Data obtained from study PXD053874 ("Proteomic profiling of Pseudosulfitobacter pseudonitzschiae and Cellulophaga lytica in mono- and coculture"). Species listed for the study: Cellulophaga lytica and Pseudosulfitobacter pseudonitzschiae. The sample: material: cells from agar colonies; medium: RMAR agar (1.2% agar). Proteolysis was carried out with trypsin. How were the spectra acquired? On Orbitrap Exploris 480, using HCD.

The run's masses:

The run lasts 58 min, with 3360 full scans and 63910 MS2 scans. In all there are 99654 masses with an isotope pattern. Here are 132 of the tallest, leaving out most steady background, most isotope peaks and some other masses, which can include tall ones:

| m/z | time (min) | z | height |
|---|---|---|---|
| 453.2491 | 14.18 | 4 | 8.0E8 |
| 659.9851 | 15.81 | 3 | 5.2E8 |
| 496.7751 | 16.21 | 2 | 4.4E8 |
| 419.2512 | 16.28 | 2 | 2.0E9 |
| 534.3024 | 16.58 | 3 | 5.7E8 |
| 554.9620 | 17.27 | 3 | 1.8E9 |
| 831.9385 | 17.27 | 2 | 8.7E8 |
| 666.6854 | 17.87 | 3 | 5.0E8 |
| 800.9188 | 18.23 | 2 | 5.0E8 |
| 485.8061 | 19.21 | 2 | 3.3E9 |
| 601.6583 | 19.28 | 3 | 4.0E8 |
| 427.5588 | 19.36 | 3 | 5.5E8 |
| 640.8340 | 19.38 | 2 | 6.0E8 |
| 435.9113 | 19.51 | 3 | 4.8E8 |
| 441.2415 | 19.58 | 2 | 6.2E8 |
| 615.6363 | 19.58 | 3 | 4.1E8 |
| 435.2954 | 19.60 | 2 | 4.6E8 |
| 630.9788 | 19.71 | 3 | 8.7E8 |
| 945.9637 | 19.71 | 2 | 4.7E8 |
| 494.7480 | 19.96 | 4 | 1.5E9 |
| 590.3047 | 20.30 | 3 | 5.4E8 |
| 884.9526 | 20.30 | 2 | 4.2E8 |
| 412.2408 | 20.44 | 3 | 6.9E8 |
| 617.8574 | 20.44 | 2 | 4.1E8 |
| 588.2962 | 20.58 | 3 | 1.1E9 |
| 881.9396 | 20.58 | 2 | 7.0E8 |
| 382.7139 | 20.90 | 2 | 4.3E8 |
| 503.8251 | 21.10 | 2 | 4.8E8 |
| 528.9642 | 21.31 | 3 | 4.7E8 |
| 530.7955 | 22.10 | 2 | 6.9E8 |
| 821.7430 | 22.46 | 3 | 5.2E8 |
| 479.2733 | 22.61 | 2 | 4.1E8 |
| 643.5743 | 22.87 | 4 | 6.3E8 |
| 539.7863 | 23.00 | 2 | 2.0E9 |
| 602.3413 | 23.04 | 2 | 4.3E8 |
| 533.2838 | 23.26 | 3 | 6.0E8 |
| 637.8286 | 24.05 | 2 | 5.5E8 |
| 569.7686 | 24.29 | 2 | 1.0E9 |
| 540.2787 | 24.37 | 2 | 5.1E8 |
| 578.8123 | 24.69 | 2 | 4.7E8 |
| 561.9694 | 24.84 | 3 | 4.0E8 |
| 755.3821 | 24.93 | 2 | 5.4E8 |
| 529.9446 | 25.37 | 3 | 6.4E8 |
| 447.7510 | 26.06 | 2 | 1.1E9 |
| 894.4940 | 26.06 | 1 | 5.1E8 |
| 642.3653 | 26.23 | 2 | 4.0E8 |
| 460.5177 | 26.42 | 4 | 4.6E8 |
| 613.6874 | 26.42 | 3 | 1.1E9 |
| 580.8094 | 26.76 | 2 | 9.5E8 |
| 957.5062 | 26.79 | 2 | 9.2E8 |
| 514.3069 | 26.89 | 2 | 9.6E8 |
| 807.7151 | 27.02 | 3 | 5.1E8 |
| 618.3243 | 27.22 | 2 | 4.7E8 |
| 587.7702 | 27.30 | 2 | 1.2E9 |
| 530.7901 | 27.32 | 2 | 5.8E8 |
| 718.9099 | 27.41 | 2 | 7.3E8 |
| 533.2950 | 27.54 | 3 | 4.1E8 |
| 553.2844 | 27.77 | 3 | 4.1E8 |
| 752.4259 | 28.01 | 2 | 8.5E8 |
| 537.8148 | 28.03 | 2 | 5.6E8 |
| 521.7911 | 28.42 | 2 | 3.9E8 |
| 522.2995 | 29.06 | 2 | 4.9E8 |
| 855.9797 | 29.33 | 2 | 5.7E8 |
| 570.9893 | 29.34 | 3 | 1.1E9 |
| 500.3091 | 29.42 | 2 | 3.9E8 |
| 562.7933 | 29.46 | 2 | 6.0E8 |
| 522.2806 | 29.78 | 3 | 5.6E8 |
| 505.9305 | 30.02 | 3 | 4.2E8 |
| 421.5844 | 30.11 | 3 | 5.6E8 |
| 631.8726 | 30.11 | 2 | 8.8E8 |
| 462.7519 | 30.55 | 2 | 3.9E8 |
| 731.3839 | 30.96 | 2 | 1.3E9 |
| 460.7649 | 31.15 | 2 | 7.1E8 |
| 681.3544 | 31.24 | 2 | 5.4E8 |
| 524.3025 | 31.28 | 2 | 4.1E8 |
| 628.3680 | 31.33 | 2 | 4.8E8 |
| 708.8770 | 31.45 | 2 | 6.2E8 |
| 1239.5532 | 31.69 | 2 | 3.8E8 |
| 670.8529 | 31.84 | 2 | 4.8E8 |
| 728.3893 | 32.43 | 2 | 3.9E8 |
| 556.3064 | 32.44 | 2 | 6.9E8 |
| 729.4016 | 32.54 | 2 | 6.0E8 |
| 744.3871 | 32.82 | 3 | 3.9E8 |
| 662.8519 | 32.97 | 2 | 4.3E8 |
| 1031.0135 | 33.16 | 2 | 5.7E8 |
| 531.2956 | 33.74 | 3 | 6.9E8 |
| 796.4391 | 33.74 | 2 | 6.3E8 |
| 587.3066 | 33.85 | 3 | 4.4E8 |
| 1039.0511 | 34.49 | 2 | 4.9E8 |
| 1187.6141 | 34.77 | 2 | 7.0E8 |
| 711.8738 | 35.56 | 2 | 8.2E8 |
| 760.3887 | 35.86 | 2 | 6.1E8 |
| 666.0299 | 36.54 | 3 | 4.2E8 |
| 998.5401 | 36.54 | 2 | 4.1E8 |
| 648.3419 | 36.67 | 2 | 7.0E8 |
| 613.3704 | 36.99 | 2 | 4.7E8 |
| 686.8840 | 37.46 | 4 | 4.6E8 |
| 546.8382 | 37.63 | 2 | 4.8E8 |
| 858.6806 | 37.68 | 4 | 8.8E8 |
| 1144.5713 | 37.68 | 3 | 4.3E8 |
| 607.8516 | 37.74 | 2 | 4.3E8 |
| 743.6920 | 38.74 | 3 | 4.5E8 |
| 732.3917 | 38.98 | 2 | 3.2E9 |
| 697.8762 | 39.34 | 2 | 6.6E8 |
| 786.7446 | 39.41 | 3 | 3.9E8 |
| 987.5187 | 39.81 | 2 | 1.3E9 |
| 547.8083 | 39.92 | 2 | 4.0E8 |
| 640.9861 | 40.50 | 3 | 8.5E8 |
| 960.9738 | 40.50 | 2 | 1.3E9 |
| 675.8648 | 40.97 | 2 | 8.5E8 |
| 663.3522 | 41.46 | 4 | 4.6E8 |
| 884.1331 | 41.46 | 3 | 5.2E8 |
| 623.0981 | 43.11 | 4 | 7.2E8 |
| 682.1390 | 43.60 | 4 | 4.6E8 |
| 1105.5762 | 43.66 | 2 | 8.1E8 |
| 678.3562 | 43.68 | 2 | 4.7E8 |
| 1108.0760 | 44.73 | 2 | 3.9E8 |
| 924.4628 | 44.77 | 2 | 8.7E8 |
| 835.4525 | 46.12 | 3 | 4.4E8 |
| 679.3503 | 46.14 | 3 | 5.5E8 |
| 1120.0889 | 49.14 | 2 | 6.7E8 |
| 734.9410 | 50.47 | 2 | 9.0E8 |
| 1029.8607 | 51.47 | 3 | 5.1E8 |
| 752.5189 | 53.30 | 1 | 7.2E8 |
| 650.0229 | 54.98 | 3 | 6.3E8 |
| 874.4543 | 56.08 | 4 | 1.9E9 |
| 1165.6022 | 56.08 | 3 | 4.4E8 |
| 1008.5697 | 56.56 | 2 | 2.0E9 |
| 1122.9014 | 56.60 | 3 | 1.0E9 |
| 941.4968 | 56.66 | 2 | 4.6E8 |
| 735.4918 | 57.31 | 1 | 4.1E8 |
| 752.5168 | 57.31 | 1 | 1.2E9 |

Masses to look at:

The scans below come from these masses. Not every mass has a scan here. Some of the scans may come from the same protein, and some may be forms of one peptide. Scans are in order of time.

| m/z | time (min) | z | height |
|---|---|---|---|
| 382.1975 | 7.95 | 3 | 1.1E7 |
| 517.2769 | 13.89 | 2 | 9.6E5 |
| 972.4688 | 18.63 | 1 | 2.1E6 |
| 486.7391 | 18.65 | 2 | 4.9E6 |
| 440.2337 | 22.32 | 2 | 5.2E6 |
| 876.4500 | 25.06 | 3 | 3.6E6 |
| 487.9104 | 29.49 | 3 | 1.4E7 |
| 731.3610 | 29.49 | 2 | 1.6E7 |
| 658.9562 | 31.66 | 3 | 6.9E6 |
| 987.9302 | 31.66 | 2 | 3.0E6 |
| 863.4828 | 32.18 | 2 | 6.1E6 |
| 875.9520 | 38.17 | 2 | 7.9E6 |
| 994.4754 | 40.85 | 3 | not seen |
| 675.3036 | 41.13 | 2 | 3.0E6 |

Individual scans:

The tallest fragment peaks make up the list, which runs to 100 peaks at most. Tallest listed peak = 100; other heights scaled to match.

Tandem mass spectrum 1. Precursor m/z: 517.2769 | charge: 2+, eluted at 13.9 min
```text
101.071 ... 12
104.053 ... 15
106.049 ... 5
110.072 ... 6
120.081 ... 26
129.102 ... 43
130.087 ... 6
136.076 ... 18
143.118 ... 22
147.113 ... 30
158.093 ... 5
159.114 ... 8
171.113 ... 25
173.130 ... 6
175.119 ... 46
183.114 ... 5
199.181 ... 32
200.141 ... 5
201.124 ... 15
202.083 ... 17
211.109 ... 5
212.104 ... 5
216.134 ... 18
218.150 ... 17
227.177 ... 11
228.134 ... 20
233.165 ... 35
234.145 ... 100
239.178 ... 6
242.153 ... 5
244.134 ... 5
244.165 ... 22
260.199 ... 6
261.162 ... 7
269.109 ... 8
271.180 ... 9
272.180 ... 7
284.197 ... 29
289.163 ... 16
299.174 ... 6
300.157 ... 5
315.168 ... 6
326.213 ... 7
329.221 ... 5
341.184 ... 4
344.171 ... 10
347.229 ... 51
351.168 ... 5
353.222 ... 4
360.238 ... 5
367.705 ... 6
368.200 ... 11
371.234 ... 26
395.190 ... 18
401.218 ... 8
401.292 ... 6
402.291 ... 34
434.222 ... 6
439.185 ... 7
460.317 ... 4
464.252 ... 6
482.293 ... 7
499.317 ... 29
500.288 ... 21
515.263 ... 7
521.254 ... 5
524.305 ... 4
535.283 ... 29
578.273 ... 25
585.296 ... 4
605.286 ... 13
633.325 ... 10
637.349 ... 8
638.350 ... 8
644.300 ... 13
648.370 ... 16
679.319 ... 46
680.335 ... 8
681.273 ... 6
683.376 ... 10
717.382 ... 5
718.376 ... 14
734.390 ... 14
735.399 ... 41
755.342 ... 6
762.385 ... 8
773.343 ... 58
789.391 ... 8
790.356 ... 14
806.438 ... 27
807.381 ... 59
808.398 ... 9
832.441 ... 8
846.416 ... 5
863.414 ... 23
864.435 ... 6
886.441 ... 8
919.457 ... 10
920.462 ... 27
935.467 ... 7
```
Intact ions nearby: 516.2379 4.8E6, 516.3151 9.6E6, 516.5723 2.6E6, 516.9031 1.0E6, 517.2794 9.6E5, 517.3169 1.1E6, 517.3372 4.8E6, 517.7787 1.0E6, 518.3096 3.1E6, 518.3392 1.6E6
Peptide: ILQTGSMQR - almost certain
Fragment ions: y1 at 175.119, y3 at 434.222, y4 at 521.254, y5 at 578.273, y6 at 679.319, y7 at 807.381, y8 at 920.462, b2 at 227.177, y1-NH3 at 158.093, y7-NH3 at 790.356, y7-H2O 2+ at 395.190, a2 at 199.181, immonium Q at 101.071, immonium M at 104.053
Looks chimeric with: LNASIATTSR (2+), giving b2 at 228.134, b3 at 299.174, y5 at 535.283, y6 at 648.370, y7 at 735.399, y8 at 806.438

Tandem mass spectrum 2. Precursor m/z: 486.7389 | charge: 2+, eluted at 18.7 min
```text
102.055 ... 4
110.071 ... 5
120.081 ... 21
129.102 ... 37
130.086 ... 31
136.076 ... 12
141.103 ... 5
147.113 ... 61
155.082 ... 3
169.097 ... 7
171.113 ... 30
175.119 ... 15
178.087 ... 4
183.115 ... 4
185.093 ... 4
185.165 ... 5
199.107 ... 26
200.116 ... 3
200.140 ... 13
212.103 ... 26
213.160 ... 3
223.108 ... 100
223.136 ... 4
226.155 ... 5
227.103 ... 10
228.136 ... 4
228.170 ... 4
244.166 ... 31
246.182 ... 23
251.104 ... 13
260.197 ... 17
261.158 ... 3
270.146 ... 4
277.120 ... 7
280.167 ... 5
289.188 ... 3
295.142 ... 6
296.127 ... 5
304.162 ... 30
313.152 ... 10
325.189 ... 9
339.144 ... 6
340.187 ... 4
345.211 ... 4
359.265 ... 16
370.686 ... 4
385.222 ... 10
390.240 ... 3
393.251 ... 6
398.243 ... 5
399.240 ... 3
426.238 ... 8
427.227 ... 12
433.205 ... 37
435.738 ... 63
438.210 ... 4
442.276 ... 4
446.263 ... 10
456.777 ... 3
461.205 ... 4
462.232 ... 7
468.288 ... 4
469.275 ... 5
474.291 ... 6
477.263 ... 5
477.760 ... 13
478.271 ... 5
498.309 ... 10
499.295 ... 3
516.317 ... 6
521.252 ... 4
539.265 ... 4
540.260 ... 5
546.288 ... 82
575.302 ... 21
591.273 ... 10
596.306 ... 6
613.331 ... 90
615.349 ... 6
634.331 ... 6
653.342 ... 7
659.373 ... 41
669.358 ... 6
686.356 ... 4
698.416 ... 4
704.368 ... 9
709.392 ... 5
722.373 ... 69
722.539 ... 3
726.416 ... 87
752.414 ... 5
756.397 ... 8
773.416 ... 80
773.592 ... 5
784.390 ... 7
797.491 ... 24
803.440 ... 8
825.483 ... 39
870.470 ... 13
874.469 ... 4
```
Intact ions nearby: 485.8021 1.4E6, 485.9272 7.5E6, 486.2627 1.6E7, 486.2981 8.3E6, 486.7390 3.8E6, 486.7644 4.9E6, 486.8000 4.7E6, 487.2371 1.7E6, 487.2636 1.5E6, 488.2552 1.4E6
Peptide: SYFETTPK - almost certain
Fragment ions: y1 at 147.113, y2 at 244.166, y3 at 345.211, y4 at 446.263, y5 at 575.302, y6 at 722.373, b2 at 251.104, y1-H2O at 129.102, y1-NH3 at 130.086, y2-H2O at 226.155, y6-H2O at 704.368, a2 at 223.108, immonium E at 102.055, immonium F at 120.081, immonium Y at 136.076
Looks chimeric with: SNHVTLVLESNNK (3+), giving y2 at 261.158, b3 at 339.144, b4 at 438.210, y4 at 462.232, y5 at 591.273

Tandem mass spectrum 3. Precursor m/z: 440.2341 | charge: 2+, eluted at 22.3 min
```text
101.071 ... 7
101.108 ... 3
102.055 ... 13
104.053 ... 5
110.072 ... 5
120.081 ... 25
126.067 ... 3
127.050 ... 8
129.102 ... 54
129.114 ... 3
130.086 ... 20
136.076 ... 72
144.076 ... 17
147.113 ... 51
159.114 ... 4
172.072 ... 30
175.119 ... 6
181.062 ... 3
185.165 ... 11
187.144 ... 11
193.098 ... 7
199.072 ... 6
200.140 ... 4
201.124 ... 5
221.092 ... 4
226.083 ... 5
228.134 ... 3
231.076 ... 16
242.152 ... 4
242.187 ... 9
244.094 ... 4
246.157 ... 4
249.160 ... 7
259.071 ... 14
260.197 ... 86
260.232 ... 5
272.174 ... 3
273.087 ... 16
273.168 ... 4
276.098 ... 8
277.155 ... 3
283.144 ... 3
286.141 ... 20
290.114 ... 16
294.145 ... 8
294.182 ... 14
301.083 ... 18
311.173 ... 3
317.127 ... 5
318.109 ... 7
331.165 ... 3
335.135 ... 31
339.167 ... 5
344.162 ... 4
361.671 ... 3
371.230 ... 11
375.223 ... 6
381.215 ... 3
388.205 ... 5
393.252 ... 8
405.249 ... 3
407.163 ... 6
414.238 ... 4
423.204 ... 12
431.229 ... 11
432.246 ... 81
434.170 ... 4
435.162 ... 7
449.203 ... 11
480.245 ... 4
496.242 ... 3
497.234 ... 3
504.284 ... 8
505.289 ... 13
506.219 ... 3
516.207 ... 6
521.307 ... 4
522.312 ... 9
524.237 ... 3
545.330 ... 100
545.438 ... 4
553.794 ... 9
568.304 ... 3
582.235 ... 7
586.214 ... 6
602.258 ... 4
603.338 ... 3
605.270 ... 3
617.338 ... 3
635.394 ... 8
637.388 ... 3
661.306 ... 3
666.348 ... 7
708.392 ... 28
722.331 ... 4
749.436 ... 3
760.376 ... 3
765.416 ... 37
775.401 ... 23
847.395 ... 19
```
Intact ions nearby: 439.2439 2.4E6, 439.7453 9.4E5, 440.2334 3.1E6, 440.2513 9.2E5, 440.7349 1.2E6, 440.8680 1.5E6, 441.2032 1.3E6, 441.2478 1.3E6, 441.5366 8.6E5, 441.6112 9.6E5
Peptide: NGYLGDIK - almost certain
Fragment ions: y1 at 147.113, y2 at 260.197, y3 at 375.223, y4 at 432.246, y5 at 545.330, y5 2+ at 273.168, y6 at 708.392, y7 at 765.416, b2 at 172.072, b3 at 335.135, y1-H2O at 129.102, y1-NH3 at 130.086, y2-H2O at 242.187, y4-H2O at 414.238, b3-H2O at 317.127, b3-NH3 at 318.109, b6-H2O at 602.258, a2 at 144.076, prec-H2O 2+ at 431.229, int. GY-CO at 193.098, int. GY at 221.092, int. YL-CO at 249.160, int. YL at 277.155, int. LGD at 286.141, int. YLGD at 449.203, immonium K at 101.108, immonium Y at 136.076

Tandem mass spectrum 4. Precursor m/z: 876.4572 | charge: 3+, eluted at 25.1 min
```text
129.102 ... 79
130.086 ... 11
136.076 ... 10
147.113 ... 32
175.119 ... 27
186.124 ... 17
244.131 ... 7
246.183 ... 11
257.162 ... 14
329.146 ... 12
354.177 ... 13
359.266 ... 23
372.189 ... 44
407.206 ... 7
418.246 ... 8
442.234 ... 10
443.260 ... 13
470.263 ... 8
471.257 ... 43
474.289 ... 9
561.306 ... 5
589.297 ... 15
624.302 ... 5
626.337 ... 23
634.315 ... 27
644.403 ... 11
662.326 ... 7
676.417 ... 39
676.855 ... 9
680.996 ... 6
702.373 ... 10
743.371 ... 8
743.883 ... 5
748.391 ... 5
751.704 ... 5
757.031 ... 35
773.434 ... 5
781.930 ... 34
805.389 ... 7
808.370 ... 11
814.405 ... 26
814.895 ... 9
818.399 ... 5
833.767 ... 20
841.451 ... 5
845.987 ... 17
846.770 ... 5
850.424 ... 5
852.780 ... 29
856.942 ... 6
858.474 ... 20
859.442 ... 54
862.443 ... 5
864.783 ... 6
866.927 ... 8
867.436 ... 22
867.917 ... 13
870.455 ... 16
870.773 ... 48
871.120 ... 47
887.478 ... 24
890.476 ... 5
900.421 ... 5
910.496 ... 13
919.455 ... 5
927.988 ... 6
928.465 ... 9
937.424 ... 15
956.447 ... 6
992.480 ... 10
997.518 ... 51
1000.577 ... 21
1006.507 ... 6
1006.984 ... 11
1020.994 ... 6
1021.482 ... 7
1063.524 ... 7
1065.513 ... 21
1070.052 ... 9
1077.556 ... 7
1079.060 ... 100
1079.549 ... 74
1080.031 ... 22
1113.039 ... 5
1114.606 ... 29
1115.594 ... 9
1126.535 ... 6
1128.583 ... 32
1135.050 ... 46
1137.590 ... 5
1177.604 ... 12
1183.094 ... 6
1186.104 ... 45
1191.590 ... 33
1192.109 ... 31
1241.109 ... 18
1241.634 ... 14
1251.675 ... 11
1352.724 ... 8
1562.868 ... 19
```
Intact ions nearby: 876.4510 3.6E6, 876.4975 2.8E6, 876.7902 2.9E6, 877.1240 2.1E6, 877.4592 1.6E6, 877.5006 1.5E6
Peptide: AGKDVYC[+71.0371]EKPLTHNINEGIDLVK - highly likely
Fragment ions: y1 at 147.113, y2 at 246.183, y3 at 359.266, y4 at 474.289, y6 at 644.403, y7 at 773.434, y8 at 887.478, y9 at 1000.577, y10 at 1114.606, y11 at 1251.675, y11 2+ at 626.337, y12 at 1352.724, y12 2+ at 676.855, y14 at 1562.868, y14 2+ at 781.930, y15 2+ at 845.987, y16 2+ at 910.496, y17 2+ at 997.518, y18 2+ at 1079.060, y19 2+ at 1128.583, y20 2+ at 1186.104, y21 3+ at 833.767, y22 3+ at 852.780, b3 at 257.162, b4 at 372.189, b5 at 471.257, b6 at 634.315, b7 at 808.370, b8 at 937.424, b9 at 1065.513, b14 2+ at 814.405, b17 2+ at 992.480, b18 2+ at 1020.994, b19 2+ at 1077.556, b20 2+ at 1135.050, b21 2+ at 1191.590, b22 2+ at 1241.109, y1-H2O at 129.102, y1-NH3 at 130.086, y18-H2O 2+ at 1070.052, y20-NH3 2+ at 1177.604, y21-NH3 2+ at 1241.634, b4-H2O at 354.177, b14-H2O 2+ at 805.389, b15-NH3 2+ at 862.443, b16-NH3 2+ at 919.455, b20-NH3 2+ at 1126.535, b21-NH3 2+ at 1183.094, a5 at 443.260, prec-H2O 3+ at 870.455, prec-NH3 3+ at 870.773, int. GK at 186.124, int. KD at 244.131, immonium Y at 136.076

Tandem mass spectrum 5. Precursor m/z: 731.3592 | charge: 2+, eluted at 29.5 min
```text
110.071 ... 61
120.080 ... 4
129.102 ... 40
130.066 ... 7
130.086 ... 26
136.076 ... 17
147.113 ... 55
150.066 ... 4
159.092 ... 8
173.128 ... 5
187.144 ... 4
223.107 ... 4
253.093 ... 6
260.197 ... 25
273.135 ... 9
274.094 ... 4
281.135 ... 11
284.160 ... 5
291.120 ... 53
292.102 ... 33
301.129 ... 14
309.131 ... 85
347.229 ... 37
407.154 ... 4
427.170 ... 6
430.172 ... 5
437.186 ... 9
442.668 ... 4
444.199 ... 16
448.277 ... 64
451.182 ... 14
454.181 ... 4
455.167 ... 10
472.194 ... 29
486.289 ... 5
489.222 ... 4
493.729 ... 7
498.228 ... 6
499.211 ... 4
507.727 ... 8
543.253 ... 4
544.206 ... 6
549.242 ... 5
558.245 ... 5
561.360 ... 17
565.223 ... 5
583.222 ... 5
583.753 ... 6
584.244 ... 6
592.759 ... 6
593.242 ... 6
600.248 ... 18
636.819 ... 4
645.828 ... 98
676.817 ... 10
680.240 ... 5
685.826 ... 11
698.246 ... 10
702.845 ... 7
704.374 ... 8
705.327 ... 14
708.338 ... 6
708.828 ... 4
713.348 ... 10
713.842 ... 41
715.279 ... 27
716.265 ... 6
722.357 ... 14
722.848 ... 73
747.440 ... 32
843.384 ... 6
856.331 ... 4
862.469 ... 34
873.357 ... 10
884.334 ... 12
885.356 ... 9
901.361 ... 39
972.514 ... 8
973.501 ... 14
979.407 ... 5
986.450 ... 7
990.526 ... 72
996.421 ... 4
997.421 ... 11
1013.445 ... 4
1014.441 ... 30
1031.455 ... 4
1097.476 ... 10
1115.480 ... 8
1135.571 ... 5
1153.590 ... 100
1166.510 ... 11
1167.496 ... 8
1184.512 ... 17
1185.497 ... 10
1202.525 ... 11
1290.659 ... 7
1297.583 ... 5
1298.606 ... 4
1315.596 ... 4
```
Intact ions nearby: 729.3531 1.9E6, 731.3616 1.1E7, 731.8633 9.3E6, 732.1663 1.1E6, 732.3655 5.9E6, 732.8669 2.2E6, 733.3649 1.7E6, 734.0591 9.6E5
Peptide: GNHYQDWITSIK - almost certain
Fragment ions: y1 at 147.113, y2 at 260.197, y3 at 347.229, y4 at 448.277, y5 at 561.360, y6 at 747.440, y7 at 862.469, y8 at 990.526, y9 at 1153.590, y10 at 1290.659, y10 2+ at 645.828, y11 2+ at 702.845, b3 at 309.131, b4 at 472.194, b5 at 600.248, b6 at 715.279, b7 at 901.361, b7 2+ at 451.182, b8 at 1014.441, b8 2+ at 507.727, b9 at 1115.480, b9 2+ at 558.245, b10 at 1202.525, b11 at 1315.596, y1-H2O at 129.102, y1-NH3 at 130.086, y8-H2O at 972.514, y8-NH3 at 973.501, y9-H2O at 1135.571, y10-H2O 2+ at 636.819, b3-H2O at 291.120, b3-NH3 at 292.102, b4-H2O at 454.181, b4-NH3 at 455.167, b5-NH3 at 583.222, b6-NH3 at 698.246, b7-NH3 at 884.334, b7-NH3 2+ at 442.668, b8-NH3 at 997.421, b8-NH3 2+ at 499.211, b9-H2O at 1097.476, b9-H2O 2+ at 549.242, b10-H2O at 1184.512, b10-NH3 at 1185.497, b10-H2O 2+ at 592.759, a3 at 281.135, a4 at 444.199, a8 at 986.450, prec-H2O 2+ at 722.357, prec-NH3 2+ at 722.848, int. HY-CO at 273.135, int. HY at 301.129, int. YQD at 407.154, int. QDW at 430.172, int. QDWI at 543.253, immonium H at 110.071, immonium Y at 136.076, immonium W at 159.092

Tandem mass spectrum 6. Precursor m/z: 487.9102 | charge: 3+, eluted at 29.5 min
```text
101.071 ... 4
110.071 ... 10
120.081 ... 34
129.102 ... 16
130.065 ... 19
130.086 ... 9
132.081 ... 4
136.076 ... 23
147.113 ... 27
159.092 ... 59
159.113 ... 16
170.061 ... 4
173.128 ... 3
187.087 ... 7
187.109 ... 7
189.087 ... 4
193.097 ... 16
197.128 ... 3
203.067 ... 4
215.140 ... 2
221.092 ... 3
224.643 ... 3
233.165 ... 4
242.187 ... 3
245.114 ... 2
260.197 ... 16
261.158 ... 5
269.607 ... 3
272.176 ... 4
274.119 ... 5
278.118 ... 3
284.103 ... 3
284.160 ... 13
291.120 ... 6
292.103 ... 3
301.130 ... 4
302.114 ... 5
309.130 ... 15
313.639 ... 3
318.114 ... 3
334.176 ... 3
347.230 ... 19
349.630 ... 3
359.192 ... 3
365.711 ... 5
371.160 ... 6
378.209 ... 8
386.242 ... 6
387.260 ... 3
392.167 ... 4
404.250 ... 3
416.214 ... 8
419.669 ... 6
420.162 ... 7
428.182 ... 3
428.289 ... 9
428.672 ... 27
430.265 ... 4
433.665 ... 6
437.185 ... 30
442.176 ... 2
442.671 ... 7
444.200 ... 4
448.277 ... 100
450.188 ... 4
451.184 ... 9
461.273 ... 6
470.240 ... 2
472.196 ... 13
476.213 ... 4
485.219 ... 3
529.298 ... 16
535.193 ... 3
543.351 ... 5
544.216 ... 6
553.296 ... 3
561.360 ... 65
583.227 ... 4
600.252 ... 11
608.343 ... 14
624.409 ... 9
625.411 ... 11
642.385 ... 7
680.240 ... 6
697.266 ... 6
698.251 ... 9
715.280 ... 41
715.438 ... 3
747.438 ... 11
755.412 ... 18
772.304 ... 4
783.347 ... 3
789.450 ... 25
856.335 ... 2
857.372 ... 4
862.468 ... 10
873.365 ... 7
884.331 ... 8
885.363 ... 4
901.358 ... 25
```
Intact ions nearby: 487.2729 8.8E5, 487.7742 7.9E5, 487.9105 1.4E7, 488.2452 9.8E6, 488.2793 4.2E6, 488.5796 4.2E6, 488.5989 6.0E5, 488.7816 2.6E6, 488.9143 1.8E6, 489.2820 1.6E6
Same neutral mass as scan 5, at another charge and at about the same time. Shared peaks include that scan's b7 2+, y1, y2, y3, y4, y5, y6 and y7.
Peptide: GNHYQDWITSIK - almost certain
Fragment ions: y1 at 147.113, y2 at 260.197, y3 at 347.230, y4 at 448.277, y4 2+ at 224.643, y5 at 561.360, y6 at 747.438, y7 at 862.468, b3 at 309.130, b4 at 472.196, b5 at 600.252, b6 at 715.280, b7 at 901.358, b7 2+ at 451.184, y1-H2O at 129.102, y1-NH3 at 130.086, y2-H2O at 242.187, y4-H2O at 430.265, y5-H2O at 543.351, y5-H2O 2+ at 272.176, y6-NH3 2+ at 365.711, b3-H2O at 291.120, b3-NH3 at 292.103, b5-NH3 at 583.227, b6-H2O at 697.266, b6-NH3 at 698.251, b6-NH3 2+ at 349.630, b7-NH3 at 884.331, b7-H2O 2+ at 442.176, b7-NH3 2+ at 442.671, a4 at 444.200, a7 at 873.365, int. TS at 189.087, int. IT-H2O at 197.128, int. IT at 215.140, int. DW-CO at 274.119, int. HY at 301.130, int. DW at 302.114, int. HYQD at 544.216, immonium Q at 101.071, immonium H at 110.071, immonium Y at 136.076, immonium W at 159.092
Looks chimeric with: SVFIIGPDK (2+), giving b2 at 187.109, b3 at 334.176, y3 at 359.192, y4 at 416.214, y5 at 529.298, y6 at 642.385, y7 at 789.450

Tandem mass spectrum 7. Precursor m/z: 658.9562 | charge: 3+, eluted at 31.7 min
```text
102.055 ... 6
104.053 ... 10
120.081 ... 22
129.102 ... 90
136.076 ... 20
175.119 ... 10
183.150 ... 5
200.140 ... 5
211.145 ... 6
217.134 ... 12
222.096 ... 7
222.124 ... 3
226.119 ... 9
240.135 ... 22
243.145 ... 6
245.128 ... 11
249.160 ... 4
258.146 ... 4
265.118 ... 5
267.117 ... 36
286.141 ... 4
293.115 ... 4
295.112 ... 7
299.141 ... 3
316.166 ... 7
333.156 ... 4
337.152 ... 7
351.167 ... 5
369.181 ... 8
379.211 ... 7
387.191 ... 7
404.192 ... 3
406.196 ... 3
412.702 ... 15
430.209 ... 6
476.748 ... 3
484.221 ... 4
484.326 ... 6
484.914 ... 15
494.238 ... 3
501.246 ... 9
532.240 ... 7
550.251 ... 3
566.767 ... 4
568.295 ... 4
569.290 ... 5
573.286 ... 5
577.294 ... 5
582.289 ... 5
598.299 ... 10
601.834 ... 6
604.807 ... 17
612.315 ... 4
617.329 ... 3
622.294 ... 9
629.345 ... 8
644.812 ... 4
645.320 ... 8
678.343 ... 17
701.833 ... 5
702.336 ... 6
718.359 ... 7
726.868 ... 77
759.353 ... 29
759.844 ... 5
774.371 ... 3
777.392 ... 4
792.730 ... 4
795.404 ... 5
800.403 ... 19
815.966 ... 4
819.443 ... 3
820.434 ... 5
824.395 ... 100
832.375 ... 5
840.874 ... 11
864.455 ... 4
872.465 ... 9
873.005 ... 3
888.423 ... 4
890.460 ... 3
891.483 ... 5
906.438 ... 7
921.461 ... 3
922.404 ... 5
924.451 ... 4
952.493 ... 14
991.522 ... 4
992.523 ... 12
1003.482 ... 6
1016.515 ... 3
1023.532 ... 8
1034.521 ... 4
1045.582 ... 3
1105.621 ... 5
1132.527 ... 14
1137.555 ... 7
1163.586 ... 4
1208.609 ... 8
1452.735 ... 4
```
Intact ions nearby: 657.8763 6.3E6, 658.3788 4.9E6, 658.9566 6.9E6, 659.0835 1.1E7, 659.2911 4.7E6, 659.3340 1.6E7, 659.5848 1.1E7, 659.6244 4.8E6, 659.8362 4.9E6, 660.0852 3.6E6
Peptide: MYYDNGVEMIHQDFGR - almost certain
Fragment ions: y1 at 175.119, y3 at 379.211, y4 at 494.238, y5 at 622.294, y6 at 759.353, y8 at 1003.482, y9 at 1132.527, y9 2+ at 566.767, y11 2+ at 644.812, y12 2+ at 701.833, y14 2+ at 840.874, y15 2+ at 922.404, b2 at 295.112, y14-NH3 2+ at 832.375, a2 at 267.117, int. GVE at 286.141, immonium E at 102.055, immonium M at 104.053, immonium F at 120.081, immonium Y at 136.076, y12 2+ isotope at 702.336
Looks chimeric with: EKEYLENKFPFANAKPEFFER (4+), giving b2 at 258.146, b3 at 387.191, b4 at 550.251, y4 at 598.299, y6 at 824.395, y7 at 952.493, y8 at 1023.532, b8 at 1034.521, y10 at 1208.609, y12 at 1452.735

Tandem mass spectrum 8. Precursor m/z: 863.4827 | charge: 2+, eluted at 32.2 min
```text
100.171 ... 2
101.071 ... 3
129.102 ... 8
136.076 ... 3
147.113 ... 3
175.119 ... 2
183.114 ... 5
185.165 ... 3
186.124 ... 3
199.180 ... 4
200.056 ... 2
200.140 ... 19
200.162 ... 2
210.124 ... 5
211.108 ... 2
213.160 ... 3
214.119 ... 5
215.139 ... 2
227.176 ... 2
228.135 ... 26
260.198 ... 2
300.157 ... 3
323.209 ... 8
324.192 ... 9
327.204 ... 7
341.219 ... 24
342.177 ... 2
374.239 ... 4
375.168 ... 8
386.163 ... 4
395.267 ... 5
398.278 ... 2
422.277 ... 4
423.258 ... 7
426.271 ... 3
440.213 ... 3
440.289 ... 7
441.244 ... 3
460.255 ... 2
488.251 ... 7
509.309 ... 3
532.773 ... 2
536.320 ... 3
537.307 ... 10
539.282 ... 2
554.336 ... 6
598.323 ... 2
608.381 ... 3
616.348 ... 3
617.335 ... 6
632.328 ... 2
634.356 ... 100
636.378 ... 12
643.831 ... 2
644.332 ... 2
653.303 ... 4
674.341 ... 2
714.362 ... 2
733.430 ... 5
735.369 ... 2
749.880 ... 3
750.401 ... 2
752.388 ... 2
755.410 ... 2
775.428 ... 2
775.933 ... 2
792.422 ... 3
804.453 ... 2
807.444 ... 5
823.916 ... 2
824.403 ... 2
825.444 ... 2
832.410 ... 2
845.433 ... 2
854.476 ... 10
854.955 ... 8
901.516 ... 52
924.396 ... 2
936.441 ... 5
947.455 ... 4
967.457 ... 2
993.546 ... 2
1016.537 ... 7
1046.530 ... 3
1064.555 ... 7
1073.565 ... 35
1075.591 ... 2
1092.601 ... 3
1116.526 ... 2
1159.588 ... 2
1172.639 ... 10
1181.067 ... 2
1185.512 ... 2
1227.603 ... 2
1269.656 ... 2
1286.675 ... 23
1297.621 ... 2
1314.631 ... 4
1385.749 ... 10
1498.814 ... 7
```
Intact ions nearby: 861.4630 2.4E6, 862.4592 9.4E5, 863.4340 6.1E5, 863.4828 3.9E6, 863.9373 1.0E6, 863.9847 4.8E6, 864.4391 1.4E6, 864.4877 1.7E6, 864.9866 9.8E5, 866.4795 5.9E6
Peptide: QVLVNVGDPAVPYNLK - almost certain
Fragment ions: y1 at 147.113, y2 at 260.198, y3 at 374.239, y4 at 537.307, y5 at 634.356, y6 at 733.430, y7 at 804.453, y8 at 901.516, y9 at 1016.537, y10 at 1073.565, y11 at 1172.639, y12 at 1286.675, y12 2+ at 643.831, y13 at 1385.749, y14 at 1498.814, b2 at 228.135, b3 at 341.219, b4 at 440.289, b5 at 554.336, b8 at 825.444, b10 at 993.546, b11 at 1092.601, y1-H2O at 129.102, y5-NH3 at 617.335, y12-NH3 at 1269.656, b2-H2O at 210.124, b2-NH3 at 211.108, b3-H2O at 323.209, b3-NH3 at 324.192, b4-H2O at 422.277, b4-NH3 at 423.258, b5-H2O at 536.320, b6-NH3 at 636.378, b8-H2O at 807.444, b11-NH3 at 1075.591, a1 at 101.071, a2 at 200.140, prec-H2O 2+ at 854.476, prec-NH3 2+ at 854.955, int. VL-CO at 185.165, int. VN-CO at 186.124, int. VL at 213.160, int. VN at 214.119, int. LVN at 327.204, int. PYN at 375.168, int. VLVN at 426.271, int. PYNL at 488.251, immonium Y at 136.076, y12 2+ isotope at 644.332

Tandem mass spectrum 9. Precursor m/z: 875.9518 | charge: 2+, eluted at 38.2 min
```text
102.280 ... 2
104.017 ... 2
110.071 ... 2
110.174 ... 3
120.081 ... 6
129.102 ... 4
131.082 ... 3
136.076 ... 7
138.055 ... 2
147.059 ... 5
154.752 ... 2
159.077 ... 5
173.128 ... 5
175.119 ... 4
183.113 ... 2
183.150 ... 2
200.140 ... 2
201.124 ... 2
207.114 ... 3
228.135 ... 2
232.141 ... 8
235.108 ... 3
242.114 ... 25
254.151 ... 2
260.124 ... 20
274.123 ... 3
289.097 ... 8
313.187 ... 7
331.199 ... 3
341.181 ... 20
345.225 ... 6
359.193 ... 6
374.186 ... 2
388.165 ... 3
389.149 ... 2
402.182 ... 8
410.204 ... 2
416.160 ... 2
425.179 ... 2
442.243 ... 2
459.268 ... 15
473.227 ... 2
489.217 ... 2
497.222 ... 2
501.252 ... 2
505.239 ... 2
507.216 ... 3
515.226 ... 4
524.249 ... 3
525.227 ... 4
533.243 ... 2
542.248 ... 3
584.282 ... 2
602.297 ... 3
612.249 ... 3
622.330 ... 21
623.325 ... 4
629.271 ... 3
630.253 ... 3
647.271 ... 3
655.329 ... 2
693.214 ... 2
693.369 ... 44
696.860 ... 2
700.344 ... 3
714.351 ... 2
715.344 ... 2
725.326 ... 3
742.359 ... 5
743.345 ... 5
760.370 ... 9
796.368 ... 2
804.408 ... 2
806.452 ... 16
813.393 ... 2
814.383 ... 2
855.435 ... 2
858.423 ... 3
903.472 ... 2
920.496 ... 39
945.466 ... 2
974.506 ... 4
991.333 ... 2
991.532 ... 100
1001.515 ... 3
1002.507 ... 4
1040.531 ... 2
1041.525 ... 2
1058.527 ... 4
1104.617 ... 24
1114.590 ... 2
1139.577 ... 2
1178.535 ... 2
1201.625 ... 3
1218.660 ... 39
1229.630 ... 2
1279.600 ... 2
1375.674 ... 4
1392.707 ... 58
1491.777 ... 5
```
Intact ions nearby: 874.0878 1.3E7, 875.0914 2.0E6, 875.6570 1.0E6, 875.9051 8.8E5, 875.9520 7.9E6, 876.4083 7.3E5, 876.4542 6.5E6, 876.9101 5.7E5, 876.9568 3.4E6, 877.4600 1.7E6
Peptide: SATVC[+71.0371]NIANIAYNLGR - highly likely
Fragment ions: y1 at 175.119, y2 at 232.141, y3 at 345.225, y4 at 459.268, y5 at 622.330, y6 at 693.369, y7 at 806.452, y8 at 920.496, y9 at 991.532, y10 at 1104.617, y11 at 1218.660, y12 at 1392.707, y12 2+ at 696.860, y13 at 1491.777, b2 at 159.077, b3 at 260.124, b4 at 359.193, b5 at 533.243, b7 at 760.370, b10 at 1058.527, y4-NH3 at 442.243, y8-NH3 at 903.472, y9-NH3 at 974.506, y11-NH3 at 1201.625, y12-NH3 at 1375.674, b3-H2O at 242.114, b4-H2O at 341.181, b5-H2O at 515.226, b6-H2O at 629.271, b6-NH3 at 630.253, b7-H2O at 742.359, b7-NH3 at 743.345, b8-H2O at 813.393, b8-NH3 at 814.383, a2 at 131.082, a4 at 331.199, int. TV-CO at 173.128, int. TV-H2O at 183.113, int. NI-CO at 200.140, int. TV at 201.124, int. AY-CO at 207.114, int. NI at 228.135, int. AY at 235.108, int. VC[+71.0371] at 274.123, int. C[+71.0371]N at 289.097, int. VC[+71.0371]N at 388.165, int. C[+71.0371]NI at 402.182, int. VC[+71.0371]NI at 501.252, immonium Y at 136.076

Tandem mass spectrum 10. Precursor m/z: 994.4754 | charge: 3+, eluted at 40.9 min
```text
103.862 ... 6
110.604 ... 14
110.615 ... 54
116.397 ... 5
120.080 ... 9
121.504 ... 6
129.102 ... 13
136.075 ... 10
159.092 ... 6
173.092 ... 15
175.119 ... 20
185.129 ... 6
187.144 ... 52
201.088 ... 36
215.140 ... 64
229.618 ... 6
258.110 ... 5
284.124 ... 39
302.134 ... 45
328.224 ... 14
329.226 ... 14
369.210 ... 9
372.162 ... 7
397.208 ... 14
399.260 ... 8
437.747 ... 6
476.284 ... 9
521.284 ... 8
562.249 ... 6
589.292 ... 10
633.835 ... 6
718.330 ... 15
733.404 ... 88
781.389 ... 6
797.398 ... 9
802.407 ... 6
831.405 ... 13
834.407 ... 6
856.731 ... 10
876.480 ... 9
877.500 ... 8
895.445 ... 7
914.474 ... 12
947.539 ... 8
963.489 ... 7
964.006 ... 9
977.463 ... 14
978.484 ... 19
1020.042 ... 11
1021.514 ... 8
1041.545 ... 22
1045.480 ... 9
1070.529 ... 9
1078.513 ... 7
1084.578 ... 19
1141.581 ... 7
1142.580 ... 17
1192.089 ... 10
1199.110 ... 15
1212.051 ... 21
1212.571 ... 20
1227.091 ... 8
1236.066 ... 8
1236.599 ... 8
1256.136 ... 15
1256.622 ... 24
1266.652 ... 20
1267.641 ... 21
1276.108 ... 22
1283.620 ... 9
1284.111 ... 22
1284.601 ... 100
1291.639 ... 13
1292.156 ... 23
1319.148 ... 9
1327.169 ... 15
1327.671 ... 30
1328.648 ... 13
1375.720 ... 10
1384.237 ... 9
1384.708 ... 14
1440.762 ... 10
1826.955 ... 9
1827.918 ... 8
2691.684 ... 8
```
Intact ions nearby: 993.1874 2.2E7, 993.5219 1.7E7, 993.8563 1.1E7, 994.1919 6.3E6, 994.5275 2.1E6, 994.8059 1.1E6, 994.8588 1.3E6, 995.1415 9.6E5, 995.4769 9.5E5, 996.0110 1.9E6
Peptide: AETLPSEVNWNNWC[+71.0371]GPAPLLEYNHR - highly likely
Fragment ions: y1 at 175.119, y4 at 589.292, y5 at 718.330, y6 at 831.405, y8 at 1041.545, y8 2+ at 521.284, y11 at 1266.652, y11 2+ at 633.835, y21 2+ at 1284.111, b2 at 201.088, b3 at 302.134, b3-H2O at 284.124, b4-H2O at 397.208, a2 at 173.092, immonium Y at 136.075, immonium W at 159.092

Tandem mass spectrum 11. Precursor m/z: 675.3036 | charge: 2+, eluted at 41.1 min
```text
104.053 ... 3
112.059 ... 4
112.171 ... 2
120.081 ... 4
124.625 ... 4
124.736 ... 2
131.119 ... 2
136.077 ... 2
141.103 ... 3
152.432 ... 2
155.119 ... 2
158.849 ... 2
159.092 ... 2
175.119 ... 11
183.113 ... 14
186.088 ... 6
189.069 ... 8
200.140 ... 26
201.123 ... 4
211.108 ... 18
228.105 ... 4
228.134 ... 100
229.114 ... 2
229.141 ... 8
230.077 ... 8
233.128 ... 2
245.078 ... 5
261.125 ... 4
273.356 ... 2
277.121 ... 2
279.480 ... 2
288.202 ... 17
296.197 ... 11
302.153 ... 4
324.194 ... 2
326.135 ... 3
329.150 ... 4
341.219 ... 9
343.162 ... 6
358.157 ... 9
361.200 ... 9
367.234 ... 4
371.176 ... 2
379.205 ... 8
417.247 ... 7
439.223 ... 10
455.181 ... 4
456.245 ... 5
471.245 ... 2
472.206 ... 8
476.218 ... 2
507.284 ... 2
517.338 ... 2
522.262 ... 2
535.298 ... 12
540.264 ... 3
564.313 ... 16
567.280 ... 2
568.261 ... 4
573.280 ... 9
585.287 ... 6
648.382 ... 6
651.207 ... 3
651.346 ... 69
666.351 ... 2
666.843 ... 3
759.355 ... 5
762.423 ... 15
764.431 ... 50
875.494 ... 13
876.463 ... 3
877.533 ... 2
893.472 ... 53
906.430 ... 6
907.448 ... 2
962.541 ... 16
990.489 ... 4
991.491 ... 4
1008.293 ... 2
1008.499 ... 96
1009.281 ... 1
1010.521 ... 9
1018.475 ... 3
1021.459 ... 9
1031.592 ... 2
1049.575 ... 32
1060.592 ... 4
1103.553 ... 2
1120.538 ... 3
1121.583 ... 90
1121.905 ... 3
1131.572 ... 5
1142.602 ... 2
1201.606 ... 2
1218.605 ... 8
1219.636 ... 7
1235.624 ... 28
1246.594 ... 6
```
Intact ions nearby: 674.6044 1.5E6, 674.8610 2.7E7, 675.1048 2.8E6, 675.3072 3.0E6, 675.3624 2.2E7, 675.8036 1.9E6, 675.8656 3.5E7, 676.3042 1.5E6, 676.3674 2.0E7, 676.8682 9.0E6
Peptide: NDVDFWPDWR - highly likely
Fragment ions: y1 at 175.119, y2 at 361.200, y3 at 476.218, y4 at 573.280, y5 at 759.355, y6 at 906.430, y7 at 1021.459, y8 at 1120.538, b2 at 230.077, b3 at 329.150, y5-H2O 2+ at 371.176, immonium F at 120.081, immonium W at 159.092

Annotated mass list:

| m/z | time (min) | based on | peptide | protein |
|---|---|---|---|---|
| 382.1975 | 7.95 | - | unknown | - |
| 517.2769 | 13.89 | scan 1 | ILQTGSMQR | Oxidoreductase domain protein (F0R9G8) |
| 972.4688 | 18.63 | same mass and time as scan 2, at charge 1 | SYFETTPK | Oxidoreductase domain protein (F0R9G8) |
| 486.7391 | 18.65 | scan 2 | SYFETTPK | Oxidoreductase domain protein (F0R9G8) |
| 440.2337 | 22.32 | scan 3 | NGYLGDIK | Oxidoreductase domain protein (F0R9G8) |
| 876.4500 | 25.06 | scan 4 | AGKDVYC[+71.0371]EKPLTHNINEGIDLVK | Oxidoreductase domain protein (F0R9G8) |
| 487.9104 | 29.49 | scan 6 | GNHYQDWITSIK | Oxidoreductase domain protein (F0R9G8) |
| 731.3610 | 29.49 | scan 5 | GNHYQDWITSIK | Oxidoreductase domain protein (F0R9G8) |
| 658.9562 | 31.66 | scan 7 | MYYDNGVEMIHQDFGR | Oxidoreductase domain protein (F0R9G8) |
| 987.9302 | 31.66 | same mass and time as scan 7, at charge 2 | MYYDNGVEMIHQDFGR | Oxidoreductase domain protein (F0R9G8) |
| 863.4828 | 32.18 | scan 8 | QVLVNVGDPAVPYNLK | Oxidoreductase domain protein (F0R9G8) |
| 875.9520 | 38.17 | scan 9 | SATVC[+71.0371]NIANIAYNLGR | Oxidoreductase domain protein (F0R9G8) |
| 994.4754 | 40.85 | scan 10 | AETLPSEVNWNNWC[+71.0371]GPAPLLEYNHR | Oxidoreductase domain protein (F0R9G8) |
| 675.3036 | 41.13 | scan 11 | NDVDFWPDWR | Oxidoreductase domain protein (F0R9G8) |

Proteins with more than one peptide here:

- Scans 1, 2, 3, 4, 5, 6, 7, 8, 9, 10 and 11: 10 peptides of Oxidoreductase domain protein (Celly_0455, F0R9G8). These scans cover residues 148-170, 178-186, 200-248, 254-263, 312-327, 345-352, 371-382 and 397-412 of its 440 residues.